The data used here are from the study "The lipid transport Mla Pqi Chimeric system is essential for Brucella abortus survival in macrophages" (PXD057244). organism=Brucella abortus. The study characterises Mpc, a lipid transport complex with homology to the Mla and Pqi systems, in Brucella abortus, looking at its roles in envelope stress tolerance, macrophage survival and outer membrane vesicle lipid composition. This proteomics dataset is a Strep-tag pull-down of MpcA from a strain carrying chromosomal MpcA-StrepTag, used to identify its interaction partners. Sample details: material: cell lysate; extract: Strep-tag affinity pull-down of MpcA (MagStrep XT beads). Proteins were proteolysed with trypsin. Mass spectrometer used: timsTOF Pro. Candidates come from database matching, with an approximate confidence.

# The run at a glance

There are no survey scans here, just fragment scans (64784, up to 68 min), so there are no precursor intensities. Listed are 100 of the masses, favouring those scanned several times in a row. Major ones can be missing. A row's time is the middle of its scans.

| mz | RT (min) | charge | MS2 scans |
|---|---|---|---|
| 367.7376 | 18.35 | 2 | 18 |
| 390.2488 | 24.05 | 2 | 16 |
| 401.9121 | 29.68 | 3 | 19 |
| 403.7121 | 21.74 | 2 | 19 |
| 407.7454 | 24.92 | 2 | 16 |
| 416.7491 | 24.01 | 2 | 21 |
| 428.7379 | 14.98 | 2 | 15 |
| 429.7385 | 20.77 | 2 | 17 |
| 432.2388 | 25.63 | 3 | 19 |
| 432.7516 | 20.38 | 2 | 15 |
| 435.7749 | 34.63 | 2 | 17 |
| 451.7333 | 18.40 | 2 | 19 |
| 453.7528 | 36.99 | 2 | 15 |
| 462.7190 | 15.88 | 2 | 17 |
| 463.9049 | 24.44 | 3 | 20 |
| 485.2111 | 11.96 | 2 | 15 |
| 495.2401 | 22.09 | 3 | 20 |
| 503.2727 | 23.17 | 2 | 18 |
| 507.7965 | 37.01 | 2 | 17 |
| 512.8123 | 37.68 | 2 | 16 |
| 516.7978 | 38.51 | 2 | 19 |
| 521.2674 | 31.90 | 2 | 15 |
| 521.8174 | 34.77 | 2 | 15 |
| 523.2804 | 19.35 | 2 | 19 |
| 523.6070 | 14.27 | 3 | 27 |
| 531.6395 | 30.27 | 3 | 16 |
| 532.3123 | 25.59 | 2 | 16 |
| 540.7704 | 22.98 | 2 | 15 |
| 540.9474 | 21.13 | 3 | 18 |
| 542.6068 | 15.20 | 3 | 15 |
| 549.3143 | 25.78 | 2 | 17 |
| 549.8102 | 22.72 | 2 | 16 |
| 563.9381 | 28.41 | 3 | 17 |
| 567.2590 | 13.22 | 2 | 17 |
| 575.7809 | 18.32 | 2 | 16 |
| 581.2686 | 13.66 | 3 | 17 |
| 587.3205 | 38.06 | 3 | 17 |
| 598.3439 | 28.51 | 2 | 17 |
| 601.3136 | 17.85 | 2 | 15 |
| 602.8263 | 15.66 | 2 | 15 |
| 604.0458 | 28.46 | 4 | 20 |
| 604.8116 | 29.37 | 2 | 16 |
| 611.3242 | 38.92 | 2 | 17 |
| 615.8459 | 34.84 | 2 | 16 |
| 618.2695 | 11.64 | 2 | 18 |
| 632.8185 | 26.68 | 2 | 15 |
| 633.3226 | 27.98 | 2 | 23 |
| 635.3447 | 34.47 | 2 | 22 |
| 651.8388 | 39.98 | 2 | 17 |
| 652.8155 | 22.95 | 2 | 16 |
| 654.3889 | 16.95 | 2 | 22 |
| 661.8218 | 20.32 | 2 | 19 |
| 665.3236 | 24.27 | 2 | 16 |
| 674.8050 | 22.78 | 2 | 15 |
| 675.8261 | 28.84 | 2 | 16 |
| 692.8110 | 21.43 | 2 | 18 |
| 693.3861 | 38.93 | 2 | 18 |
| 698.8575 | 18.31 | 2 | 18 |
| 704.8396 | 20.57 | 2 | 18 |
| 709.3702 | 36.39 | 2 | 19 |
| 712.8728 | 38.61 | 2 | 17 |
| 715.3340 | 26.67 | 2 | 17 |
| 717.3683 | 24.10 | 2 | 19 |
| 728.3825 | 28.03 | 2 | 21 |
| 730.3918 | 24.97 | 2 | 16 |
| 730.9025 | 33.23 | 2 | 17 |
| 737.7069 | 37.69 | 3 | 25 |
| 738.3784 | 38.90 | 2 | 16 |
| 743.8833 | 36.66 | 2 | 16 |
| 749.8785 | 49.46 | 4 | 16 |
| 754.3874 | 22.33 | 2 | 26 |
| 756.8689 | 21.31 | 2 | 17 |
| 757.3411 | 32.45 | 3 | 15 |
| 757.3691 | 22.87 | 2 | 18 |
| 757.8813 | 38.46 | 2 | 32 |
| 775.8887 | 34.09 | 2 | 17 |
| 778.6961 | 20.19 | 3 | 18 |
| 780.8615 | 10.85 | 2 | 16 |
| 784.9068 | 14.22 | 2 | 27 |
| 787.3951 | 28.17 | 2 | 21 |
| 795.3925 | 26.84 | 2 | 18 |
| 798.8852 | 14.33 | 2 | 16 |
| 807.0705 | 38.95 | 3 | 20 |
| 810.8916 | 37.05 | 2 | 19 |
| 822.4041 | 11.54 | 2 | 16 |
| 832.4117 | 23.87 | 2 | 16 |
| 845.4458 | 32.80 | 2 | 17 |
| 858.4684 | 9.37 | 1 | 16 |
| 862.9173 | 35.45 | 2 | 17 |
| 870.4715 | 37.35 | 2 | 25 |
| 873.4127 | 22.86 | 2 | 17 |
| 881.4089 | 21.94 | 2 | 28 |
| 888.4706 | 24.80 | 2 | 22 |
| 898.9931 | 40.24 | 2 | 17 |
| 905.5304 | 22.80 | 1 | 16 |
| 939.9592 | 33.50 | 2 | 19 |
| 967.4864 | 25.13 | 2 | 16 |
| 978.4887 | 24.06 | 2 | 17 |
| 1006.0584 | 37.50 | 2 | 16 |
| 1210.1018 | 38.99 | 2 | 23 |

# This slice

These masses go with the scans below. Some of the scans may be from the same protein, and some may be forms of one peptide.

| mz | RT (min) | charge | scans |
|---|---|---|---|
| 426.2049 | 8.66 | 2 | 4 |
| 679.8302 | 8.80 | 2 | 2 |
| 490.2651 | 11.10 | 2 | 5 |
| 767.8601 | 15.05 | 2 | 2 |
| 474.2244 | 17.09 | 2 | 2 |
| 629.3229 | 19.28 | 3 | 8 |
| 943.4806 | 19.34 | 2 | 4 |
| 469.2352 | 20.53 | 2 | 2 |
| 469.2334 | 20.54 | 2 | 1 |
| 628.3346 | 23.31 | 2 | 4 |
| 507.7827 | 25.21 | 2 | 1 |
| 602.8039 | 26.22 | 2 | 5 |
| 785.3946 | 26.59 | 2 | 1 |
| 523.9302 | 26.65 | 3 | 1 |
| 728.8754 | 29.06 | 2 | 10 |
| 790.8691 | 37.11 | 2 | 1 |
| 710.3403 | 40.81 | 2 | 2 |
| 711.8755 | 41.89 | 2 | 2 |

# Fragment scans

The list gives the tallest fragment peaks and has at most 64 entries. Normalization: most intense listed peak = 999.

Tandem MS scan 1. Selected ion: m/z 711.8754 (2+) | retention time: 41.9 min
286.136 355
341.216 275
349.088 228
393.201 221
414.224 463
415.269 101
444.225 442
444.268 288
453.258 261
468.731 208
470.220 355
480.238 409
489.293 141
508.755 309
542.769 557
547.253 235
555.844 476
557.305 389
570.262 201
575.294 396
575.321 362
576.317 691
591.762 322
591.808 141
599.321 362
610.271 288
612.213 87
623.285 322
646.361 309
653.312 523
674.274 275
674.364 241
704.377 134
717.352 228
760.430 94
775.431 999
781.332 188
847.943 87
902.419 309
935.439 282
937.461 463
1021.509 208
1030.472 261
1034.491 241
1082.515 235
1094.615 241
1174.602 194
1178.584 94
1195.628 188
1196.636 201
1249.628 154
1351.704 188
Peptide: AGVIFC(cam)SISEAIR
P(correct): 90%
Source protein: Fe-S cluster assembly protein SufB (BruAb1_0940, Q57DI0)
Annotation: 341.216: b4, 557.305: y5-H2O, 575.321: y5, 717.352: b7-H2O, 775.431: y7, 1082.515: y9, 1178.584: y10-NH3, 1195.628: y10, 1196.636: y10 isotope, 1351.704: y12

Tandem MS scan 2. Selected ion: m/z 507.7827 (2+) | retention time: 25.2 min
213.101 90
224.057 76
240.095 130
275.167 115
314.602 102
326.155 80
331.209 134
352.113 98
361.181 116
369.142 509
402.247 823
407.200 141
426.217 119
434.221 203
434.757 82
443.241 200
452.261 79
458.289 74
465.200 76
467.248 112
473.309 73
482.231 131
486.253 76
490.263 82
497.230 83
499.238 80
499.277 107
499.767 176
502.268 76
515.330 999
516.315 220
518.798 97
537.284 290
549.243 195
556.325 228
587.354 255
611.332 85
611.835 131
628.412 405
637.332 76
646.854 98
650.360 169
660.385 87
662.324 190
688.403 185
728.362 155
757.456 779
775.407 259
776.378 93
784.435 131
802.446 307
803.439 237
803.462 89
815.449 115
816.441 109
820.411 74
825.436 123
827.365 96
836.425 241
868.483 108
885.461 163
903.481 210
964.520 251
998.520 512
Peptide: EQEILAGVR
P(correct): 99%
Source protein: Fe-S cluster assembly protein SufB (BruAb1_0940, Q57DI0)
Annotation: 240.095: b2-H2O, 331.209: y3, 369.142: b3-H2O, 402.247: y4, 482.231: b4-H2O, 515.330: y5, 628.412: y6, 757.456: y7, 868.483: y8-NH3

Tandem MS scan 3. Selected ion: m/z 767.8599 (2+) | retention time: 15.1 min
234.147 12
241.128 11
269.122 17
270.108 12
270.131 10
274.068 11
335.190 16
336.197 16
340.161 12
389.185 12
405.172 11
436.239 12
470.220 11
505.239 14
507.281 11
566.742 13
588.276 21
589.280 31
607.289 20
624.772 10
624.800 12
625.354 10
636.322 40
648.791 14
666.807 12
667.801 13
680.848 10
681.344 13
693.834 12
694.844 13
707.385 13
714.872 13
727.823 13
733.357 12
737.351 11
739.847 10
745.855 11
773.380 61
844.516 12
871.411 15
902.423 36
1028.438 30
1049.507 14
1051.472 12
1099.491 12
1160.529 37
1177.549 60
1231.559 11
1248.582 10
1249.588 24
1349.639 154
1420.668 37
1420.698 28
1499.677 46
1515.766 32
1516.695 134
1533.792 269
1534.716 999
Peptide: NATAQFEHEATTSK
P(correct): 99%
Source protein: Fe-S cluster assembly protein SufB (BruAb1_0940, Q57DI0)
Annotation: 234.147: y2, 269.122: b3-H2O, 270.108: b3-NH3, 335.190: y3, 340.161: b4-H2O, 436.239: y4, 507.281: y5, 589.280: y10++, 624.800: y11++, 636.322: y6, 666.807: y12-NH3++, 773.380: y7, 902.423: y8, 1028.438: b9, 1049.507: y9, 1099.491: b10, 1160.529: y10-NH3, 1177.549: y10, 1231.559: y11-NH3, 1248.582: y11, 1349.639: y12, 1420.668: y13, 1534.716: precursor

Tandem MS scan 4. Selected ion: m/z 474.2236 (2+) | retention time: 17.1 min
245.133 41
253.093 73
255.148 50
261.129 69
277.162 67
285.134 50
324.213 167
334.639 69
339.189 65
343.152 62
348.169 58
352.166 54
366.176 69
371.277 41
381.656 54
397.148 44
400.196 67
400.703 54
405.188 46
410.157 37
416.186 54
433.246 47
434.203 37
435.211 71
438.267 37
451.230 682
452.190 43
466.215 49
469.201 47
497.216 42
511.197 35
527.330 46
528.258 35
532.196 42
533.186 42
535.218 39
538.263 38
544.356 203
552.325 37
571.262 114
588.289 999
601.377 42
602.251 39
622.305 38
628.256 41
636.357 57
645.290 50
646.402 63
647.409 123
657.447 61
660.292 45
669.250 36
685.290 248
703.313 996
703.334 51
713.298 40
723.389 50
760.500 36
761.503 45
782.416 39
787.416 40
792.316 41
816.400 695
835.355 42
Peptide: MLDHFER
P(correct): 98%
Source protein: DEAD-box ATP-dependent RNA helicase RhpA (BruAb1_0947, Q57DH3)
Annotation: 245.133: b2, 253.093: int(DH), 285.134: int(HF), 343.152: y5-H2O++, 352.166: y5++, 366.176: int(LDH), 400.196: y6-NH3++, 434.203: y3-NH3, 451.230: y3, 497.216: b4, 571.262: y4-NH3, 588.289: y4, 703.313: y5, 816.400: y6

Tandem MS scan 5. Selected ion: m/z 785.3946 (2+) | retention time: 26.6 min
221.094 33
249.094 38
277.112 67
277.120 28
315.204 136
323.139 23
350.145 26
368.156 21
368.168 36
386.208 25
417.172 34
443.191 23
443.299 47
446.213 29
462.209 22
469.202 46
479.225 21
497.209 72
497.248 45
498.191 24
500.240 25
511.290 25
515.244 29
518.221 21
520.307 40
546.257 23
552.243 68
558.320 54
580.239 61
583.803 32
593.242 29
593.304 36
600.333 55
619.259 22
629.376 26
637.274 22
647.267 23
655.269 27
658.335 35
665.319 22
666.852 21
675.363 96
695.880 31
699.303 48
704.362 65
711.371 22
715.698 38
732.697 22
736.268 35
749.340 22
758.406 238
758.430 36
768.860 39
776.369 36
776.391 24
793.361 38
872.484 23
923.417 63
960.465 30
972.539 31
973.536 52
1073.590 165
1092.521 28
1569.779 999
Peptide: YGFETTIEADKAPK
P(correct): 99%
Source protein: Fe-S cluster assembly protein SufB (BruAb1_0940, Q57DI0)
Annotation: 221.094: b2, 315.204: y3, 350.145: b3-H2O, 368.156: b3, 386.208: int(ADKA), 443.299: y4, 497.209: b4, 558.320: y5, 580.239: b5-H2O, 593.304: y11-NH3++, 675.363: y12++, 699.303: b6, 758.406: y7, 776.391: precursor-H2O++, 923.417: b8-H2O, 972.539: y9, 1073.590: y10, 1569.779: precursor

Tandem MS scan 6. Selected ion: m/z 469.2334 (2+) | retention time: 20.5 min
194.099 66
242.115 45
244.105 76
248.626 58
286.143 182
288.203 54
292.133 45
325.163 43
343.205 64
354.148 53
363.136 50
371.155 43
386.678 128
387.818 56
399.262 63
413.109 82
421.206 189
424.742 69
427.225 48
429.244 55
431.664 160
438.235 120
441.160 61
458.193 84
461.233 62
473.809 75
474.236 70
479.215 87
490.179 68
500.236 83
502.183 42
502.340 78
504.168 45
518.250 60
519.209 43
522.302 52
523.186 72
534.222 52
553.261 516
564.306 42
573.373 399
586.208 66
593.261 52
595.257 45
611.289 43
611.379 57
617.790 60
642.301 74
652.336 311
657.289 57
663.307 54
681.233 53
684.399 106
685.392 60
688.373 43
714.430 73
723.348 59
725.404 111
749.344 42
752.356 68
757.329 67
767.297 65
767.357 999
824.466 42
Peptide: GLDVDQYK
P(correct): 99%
Source protein: Fe-S cluster assembly protein SufB (BruAb1_0940, Q57DI0)
Annotation: 286.143: b3, 421.206: y3-NH3, 438.235: y3, 500.236: b5, 553.261: y4, 652.336: y5, 749.344: y6-H2O, 767.357: y6

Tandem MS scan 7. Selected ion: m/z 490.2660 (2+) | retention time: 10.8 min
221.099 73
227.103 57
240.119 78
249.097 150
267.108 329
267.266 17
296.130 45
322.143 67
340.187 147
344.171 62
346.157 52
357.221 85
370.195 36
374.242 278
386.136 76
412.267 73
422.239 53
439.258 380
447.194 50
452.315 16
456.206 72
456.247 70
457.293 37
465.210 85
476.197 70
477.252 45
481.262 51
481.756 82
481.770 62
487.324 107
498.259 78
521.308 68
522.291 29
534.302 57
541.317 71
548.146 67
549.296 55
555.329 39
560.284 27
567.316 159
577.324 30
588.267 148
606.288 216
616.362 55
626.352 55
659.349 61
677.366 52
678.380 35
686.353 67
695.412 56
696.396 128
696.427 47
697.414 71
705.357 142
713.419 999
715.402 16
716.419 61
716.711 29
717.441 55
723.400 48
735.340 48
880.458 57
Peptide: EHPELVQK
P(correct): 99%
Source protein: Fe-S cluster assembly protein SufB (BruAb1_0940, Q57DI0)
Annotation: 227.103: int(PE), 249.097: b2-H2O, 267.108: b2, 340.187: int(PEL), 374.242: y3, 439.258: int(PELV), 481.262: precursor-H2O++, 481.756: precursor-NH3++, 487.324: y4, 567.316: int(PELVQ), 606.288: b5, 616.362: y5, 677.366: a6, 695.412: y6-H2O, 696.396: y6-NH3, 705.357: b6, 713.419: y6

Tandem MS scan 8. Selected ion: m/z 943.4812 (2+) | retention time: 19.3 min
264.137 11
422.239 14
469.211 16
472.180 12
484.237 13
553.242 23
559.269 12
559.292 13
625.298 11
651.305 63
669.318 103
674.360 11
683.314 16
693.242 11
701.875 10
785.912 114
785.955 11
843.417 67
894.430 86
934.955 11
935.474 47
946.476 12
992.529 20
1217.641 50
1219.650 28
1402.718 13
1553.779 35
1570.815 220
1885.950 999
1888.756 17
Peptide: TVDPAGQPQPVIENQHR
P(correct): 90%
Source protein: DEAD-box ATP-dependent RNA helicase RhpA (BruAb1_0947, Q57DH3)
Annotation: 422.239: int(PQPV), 484.237: b5, 651.305: b7-H2O, 669.318: b7, 683.314: y5, 701.875: y12++, 785.912: y14++, 843.417: y15++, 894.430: b9, 934.955: precursor-NH3++, 992.529: y8, 1217.641: y10, 1402.718: y12, 1553.779: y14-NH3, 1570.815: y14, 1885.950: precursor

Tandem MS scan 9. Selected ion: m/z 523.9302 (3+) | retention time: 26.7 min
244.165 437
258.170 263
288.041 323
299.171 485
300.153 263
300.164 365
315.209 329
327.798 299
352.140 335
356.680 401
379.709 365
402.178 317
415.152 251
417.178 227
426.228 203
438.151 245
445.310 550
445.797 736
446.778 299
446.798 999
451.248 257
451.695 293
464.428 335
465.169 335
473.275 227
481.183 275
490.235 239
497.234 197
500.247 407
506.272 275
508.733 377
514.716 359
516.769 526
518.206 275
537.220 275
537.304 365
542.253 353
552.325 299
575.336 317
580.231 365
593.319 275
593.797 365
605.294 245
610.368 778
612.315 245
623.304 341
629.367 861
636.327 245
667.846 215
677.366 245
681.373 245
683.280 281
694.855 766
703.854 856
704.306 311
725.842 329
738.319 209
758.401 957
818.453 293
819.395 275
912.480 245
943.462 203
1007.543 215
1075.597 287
Peptide: YGFETTIEADKAPK
P(correct): 90%
Source protein: Fe-S cluster assembly protein SufB (BruAb1_0940, Q57DI0)
Annotation: 244.165: y2, 379.709: y7++, 537.304: y10++, 580.231: b5-H2O, 629.367: y6, 694.855: y13-H2O++, 703.854: y13++, 758.401: y7

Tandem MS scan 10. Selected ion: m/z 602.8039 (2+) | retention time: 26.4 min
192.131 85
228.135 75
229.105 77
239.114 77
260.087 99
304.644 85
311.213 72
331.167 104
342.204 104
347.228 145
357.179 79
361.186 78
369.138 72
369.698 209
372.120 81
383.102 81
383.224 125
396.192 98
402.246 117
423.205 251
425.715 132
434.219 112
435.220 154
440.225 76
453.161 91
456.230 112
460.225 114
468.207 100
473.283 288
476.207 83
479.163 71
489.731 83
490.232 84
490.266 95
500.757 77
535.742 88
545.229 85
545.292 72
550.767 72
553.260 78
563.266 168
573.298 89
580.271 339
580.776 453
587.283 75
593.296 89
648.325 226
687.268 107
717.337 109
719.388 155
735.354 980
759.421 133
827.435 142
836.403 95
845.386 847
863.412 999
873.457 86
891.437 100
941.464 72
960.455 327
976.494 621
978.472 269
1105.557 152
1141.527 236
Peptide: DLIQSEGDSLK
P(correct): 99%
Source protein: DEAD-box ATP-dependent RNA helicase RhpA (BruAb1_0947, Q57DH3)
Annotation: 260.087: int(GDS), 342.204: b3, 347.228: y3, 423.205: y8-H2O++, 545.292: y10++, 648.325: y6, 717.337: y7-H2O, 735.354: y7, 845.386: y8-H2O, 863.412: y8, 976.494: y9
Likely also present: LNSGDM(ox)VANLR/2 at m/z 603.30, with 228.135: b2, 402.246: y3, 473.283: y4, 719.388: y6, 891.437: y8, 978.472: y9

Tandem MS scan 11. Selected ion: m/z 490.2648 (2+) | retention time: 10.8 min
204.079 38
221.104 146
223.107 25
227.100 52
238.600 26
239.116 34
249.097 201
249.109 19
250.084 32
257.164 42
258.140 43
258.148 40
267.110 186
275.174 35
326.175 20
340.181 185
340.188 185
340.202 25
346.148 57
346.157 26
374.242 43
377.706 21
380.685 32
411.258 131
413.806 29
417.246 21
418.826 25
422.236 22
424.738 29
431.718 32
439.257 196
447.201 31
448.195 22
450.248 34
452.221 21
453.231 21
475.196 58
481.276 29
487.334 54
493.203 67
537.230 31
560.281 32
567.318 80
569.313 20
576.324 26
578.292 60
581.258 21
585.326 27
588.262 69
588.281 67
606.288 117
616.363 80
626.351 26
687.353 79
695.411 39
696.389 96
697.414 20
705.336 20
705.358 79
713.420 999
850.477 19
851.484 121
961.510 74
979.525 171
Same precursor as scan 7 and at about the same time. Recurring here: scan 7's b2, b5, b6, y3, y5 and y6.
Peptide: EHPELVQK
P(correct): 99%
Source protein: Fe-S cluster assembly protein SufB (BruAb1_0940, Q57DI0)
Annotation: 239.116: a2, 249.097: b2-H2O, 257.164: y2-H2O, 258.148: y2-NH3, 267.110: b2, 275.174: y2, 340.188: int(PEL), 346.148: b3-H2O, 374.242: y3, 439.257: int(PELV), 475.196: b4-H2O, 493.203: b4, 567.318: int(PELVQ), 578.292: a5, 588.281: b5-H2O, 606.288: b5, 616.363: y5, 687.353: b6-H2O, 695.411: y6-H2O, 696.389: y6-NH3, 705.358: b6, 713.420: y6, 850.477: y7, 979.525: precursor

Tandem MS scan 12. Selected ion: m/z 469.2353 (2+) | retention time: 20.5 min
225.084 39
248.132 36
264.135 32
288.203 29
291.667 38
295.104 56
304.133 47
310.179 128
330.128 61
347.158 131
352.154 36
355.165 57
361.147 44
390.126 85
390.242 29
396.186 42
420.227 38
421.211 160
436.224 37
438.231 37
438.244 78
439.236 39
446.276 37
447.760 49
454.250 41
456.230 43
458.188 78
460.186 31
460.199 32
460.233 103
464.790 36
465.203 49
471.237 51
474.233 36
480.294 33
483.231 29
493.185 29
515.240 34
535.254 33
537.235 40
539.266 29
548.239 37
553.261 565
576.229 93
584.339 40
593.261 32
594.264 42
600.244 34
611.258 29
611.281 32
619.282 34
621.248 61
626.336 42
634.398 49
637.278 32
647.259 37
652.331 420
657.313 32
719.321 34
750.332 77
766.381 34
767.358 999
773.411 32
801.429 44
Same precursor as scan 6 and at about the same time. Recurring here: scan 6's y3, y4, y5 and y6.
Peptide: GLDVDQYK
P(correct): 99%
Source protein: Fe-S cluster assembly protein SufB (BruAb1_0940, Q57DI0)
Annotation: 310.179: y2, 330.128: int(DVD), 420.227: y3-H2O, 421.211: y3-NH3, 438.231: y3, 458.188: int(DVDQ), 460.233: precursor-H2O++, 535.254: y4-H2O, 553.261: y4, 652.331: y5, 750.332: y6-NH3, 767.358: y6

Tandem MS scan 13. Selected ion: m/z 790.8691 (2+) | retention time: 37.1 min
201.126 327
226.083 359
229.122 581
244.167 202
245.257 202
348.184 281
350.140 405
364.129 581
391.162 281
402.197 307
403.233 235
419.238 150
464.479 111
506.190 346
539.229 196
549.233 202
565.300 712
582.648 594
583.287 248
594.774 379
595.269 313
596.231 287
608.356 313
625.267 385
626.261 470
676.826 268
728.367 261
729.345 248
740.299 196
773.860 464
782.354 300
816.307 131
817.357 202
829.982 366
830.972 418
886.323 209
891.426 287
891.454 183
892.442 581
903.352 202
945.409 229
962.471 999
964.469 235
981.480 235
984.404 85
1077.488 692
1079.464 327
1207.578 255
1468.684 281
Peptide: IDFQDAYYYSAPK
P(correct): 99%
Source protein: Fe-S cluster assembly protein SufB (BruAb1_0940, Q57DI0)
Annotation: 201.126: a2, 229.122: b2, 244.167: y2, 350.140: int(DAY), 391.162: int(DFQ), 506.190: int(DFQD), 565.300: y5, 594.774: y10-NH3++, 676.826: y11++, 728.367: y6, 782.354: precursor-NH3++, 891.426: y7, 962.471: y8, 1077.488: y9

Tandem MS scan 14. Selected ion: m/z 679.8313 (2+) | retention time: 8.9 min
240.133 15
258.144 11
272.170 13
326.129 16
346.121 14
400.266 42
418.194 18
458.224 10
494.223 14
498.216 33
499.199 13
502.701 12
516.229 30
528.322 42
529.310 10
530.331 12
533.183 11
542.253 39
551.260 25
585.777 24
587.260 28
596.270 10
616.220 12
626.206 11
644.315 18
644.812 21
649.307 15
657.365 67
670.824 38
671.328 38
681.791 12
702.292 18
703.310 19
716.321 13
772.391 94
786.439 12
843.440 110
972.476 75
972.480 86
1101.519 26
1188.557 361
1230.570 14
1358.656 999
Peptide: AVSEEADEQPRK
P(correct): 99%
Source protein: DEAD-box ATP-dependent RNA helicase RhpA (BruAb1_0947, Q57DH3)
Annotation: 240.133: b3-H2O, 258.144: b3, 346.121: int(SEE), 400.266: y3, 498.216: b5-H2O, 516.229: b5, 528.322: y4, 542.253: y9-H2O++, 551.260: y9++, 585.777: y10-H2O++, 587.260: b6, 644.315: y11++, 644.812: y11++ isotope, 657.365: y5, 670.824: precursor-H2O++, 671.328: precursor-NH3++, 702.292: b7, 772.391: y6, 843.440: y7, 972.476: y8, 1101.519: y9, 1188.557: y10, 1358.656: precursor

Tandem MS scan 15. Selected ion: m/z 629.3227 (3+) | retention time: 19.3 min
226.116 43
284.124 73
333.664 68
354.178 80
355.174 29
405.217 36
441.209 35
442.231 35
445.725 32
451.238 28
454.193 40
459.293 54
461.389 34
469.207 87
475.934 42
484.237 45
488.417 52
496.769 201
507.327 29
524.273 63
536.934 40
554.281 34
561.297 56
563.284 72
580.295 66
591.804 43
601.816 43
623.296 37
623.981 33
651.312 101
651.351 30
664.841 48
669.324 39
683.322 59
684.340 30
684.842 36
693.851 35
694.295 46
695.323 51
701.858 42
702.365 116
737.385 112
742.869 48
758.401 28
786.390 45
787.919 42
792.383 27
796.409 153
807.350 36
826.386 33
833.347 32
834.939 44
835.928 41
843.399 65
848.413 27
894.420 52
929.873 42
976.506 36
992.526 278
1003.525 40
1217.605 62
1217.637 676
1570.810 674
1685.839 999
Same neutral mass as scan 8, at another charge and at about the same time. Shared peaks include scan 8's b5, b7, b9, y5, y8, y10, y12++ and y14.
Peptide: TVDPAGQPQPVIENQHR
P(correct): 99%
Source protein: DEAD-box ATP-dependent RNA helicase RhpA (BruAb1_0947, Q57DH3)
Annotation: 284.124: int(DPA), 354.178: int(QPQ), 484.237: b5, 496.769: y8++, 524.273: y14+++, 554.281: y4, 651.312: b7-H2O, 664.841: y11-NH3++, 669.324: b7, 683.322: y5, 701.858: y12++, 737.385: y13++, 796.409: y6, 894.420: b9, 992.526: y8, 1217.637: y10, 1570.810: y14, 1685.839: y15

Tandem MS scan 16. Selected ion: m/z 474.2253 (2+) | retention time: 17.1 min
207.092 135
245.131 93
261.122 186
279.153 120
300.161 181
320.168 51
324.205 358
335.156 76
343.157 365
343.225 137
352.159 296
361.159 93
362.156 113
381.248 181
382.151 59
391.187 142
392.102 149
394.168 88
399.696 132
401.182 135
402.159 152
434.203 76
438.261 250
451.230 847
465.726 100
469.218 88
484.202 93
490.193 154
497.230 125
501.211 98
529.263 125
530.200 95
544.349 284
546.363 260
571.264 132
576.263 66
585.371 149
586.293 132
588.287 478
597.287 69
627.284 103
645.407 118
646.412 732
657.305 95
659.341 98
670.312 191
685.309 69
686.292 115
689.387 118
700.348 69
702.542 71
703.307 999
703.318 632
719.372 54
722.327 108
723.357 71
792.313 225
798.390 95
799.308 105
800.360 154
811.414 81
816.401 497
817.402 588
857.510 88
The same precursor as scan 4 and at about the same time. Shared peaks include that scan's b2, y3, y4, y5, y5++ and y6.
Peptide: MLDHFER
P(correct): 98%
Source protein: DEAD-box ATP-dependent RNA helicase RhpA (BruAb1_0947, Q57DH3)
Annotation: 245.131: b2, 343.157: y5-H2O++, 352.159: y5++, 399.696: y6-H2O++, 434.203: y3-NH3, 451.230: y3, 571.264: y4-NH3, 588.287: y4, 685.309: y5-H2O, 686.292: y5-NH3, 703.318: y5, 798.390: y6-H2O, 816.401: y6

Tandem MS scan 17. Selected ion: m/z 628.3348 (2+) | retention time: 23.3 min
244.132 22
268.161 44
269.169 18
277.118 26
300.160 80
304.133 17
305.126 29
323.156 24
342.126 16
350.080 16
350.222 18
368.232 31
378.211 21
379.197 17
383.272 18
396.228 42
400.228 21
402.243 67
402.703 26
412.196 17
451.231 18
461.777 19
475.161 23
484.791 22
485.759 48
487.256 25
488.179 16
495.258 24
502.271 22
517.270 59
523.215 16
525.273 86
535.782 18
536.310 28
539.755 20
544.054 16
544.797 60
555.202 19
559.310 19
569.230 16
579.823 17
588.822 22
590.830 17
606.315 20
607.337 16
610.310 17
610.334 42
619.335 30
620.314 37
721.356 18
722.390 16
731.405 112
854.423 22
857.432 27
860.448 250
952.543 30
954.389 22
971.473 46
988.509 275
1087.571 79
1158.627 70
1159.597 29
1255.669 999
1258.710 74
Peptide: PAVQETIDQVR
P(correct): 99%
Source protein: Fe-S cluster assembly protein SufB (BruAb1_0940, Q57DI0)
Annotation: 268.161: b3, 368.232: a4, 378.211: b4-H2O, 379.197: b4-NH3, 396.228: b4, 402.243: y3, 485.759: y8-H2O++, 517.270: y4, 525.273: b5, 535.782: y9-NH3++, 619.335: precursor-H2O++, 731.405: y6, 854.423: b8, 860.448: y7, 971.473: y8-NH3, 988.509: y8, 1087.571: y9, 1158.627: y10, 1255.669: precursor

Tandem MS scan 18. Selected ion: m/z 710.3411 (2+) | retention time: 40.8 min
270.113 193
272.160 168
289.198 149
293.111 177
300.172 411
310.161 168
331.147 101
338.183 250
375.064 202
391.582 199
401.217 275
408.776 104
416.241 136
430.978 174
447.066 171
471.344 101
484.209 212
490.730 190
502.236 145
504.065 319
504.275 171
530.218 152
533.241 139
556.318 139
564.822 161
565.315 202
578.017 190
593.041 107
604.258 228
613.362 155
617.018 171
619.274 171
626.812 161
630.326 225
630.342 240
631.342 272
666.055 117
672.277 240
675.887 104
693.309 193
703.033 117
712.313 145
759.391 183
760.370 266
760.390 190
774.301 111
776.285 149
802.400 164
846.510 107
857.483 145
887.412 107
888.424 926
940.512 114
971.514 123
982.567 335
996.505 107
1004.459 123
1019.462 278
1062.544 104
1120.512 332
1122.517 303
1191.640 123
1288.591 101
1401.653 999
Peptide: WLTMEEPTWAR
P(correct): 99%
Source protein: Fe-S cluster assembly protein SufB (BruAb1_0940, Q57DI0)
Annotation: 300.172: b2, 401.217: b3, 630.342: y5, 759.391: y6, 887.412: b7, 888.424: y7, 1019.462: y8, 1120.512: y9

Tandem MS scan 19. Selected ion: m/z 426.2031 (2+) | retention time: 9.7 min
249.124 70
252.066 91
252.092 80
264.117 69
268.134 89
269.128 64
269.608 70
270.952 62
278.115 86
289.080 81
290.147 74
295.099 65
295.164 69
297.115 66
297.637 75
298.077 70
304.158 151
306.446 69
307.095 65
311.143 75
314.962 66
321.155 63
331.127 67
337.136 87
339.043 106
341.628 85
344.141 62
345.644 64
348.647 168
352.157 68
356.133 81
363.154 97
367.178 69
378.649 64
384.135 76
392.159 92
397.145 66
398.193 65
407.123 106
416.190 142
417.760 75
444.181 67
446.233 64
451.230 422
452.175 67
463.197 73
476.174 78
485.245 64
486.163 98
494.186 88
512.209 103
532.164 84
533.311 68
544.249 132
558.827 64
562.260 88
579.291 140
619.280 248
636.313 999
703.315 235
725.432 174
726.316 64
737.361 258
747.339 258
Peptide: NTGQFER
P(correct): 99%
Source protein: Fe-S cluster assembly protein SufB (BruAb1_0940, Q57DI0)
Annotation: 290.147: y4++, 304.158: y2, 451.230: y3, 562.260: y4-NH3, 579.291: y4, 619.280: y5-NH3, 636.313: y5, 737.361: y6

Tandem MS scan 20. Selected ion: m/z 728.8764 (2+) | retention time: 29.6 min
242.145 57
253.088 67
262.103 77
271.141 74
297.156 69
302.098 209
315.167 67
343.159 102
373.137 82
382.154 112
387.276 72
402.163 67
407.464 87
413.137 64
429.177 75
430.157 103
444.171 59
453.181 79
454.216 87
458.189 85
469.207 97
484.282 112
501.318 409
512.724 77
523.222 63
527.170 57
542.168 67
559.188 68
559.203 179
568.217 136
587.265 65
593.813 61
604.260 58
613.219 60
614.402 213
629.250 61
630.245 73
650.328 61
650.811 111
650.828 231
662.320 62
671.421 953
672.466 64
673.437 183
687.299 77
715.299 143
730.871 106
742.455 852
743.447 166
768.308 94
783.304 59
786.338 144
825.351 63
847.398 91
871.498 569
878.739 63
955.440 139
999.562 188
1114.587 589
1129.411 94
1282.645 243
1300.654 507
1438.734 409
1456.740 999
Peptide: unknown
A peptide near this m/z would explain some peaks: GVNADQEAGINIVR/2 at m/z 728.37, with 271.141: b3, 501.318: y4, 614.402: y5, 671.421: y6, 742.455: y7, 871.498: y8, 999.562: y9, 1114.587: y10

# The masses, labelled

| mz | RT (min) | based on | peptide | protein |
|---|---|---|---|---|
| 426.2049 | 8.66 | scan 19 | NTGQFER | Fe-S cluster assembly protein SufB (Q57DI0) |
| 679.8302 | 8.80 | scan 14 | AVSEEADEQPRK | DEAD-box ATP-dependent RNA helicase RhpA (Q57DH3) |
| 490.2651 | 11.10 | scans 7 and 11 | EHPELVQK | Fe-S cluster assembly protein SufB (Q57DI0) |
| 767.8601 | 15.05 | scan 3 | NATAQFEHEATTSK | Fe-S cluster assembly protein SufB (Q57DI0) |
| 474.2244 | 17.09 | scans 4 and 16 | MLDHFER | DEAD-box ATP-dependent RNA helicase RhpA (Q57DH3) |
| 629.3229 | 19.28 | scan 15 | TVDPAGQPQPVIENQHR | DEAD-box ATP-dependent RNA helicase RhpA (Q57DH3) |
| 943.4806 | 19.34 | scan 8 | TVDPAGQPQPVIENQHR | DEAD-box ATP-dependent RNA helicase RhpA (Q57DH3) |
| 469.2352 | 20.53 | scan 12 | GLDVDQYK | Fe-S cluster assembly protein SufB (Q57DI0) |
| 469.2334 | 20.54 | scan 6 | GLDVDQYK | Fe-S cluster assembly protein SufB (Q57DI0) |
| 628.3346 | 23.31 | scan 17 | PAVQETIDQVR | Fe-S cluster assembly protein SufB (Q57DI0) |
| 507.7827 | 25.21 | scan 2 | EQEILAGVR | Fe-S cluster assembly protein SufB (Q57DI0) |
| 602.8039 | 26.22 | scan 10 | DLIQSEGDSLK | DEAD-box ATP-dependent RNA helicase RhpA (Q57DH3) |
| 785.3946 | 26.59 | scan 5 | YGFETTIEADKAPK | Fe-S cluster assembly protein SufB (Q57DI0) |
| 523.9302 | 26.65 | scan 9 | YGFETTIEADKAPK | Fe-S cluster assembly protein SufB (Q57DI0) |
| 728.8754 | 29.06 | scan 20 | unknown | - |
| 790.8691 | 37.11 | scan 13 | IDFQDAYYYSAPK | Fe-S cluster assembly protein SufB (Q57DI0) |
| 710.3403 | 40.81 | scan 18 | WLTMEEPTWAR | Fe-S cluster assembly protein SufB (Q57DI0) |
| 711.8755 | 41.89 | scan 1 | AGVIFC(cam)SISEAIR | Fe-S cluster assembly protein SufB (Q57DI0) |

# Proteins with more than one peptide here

- Scans 1, 2, 3, 5, 6, 7, 9, 11, 12, 13, 17, 18 and 19: 10 peptides of Fe-S cluster assembly protein SufB (BruAb1_0940, Q57DI0). These scans cover residues 2-34, 65-75, 81-93, 121-129, 173-193, 242-248 and 438-451 of its 507 residues.
- Scans 4, 8, 10, 14, 15 and 16: 4 peptides of DEAD-box ATP-dependent RNA helicase RhpA (BruAb1_0947, Q57DH3). These scans cover residues 134-140, 238-248, 381-392 and 416-432 of its 482 residues.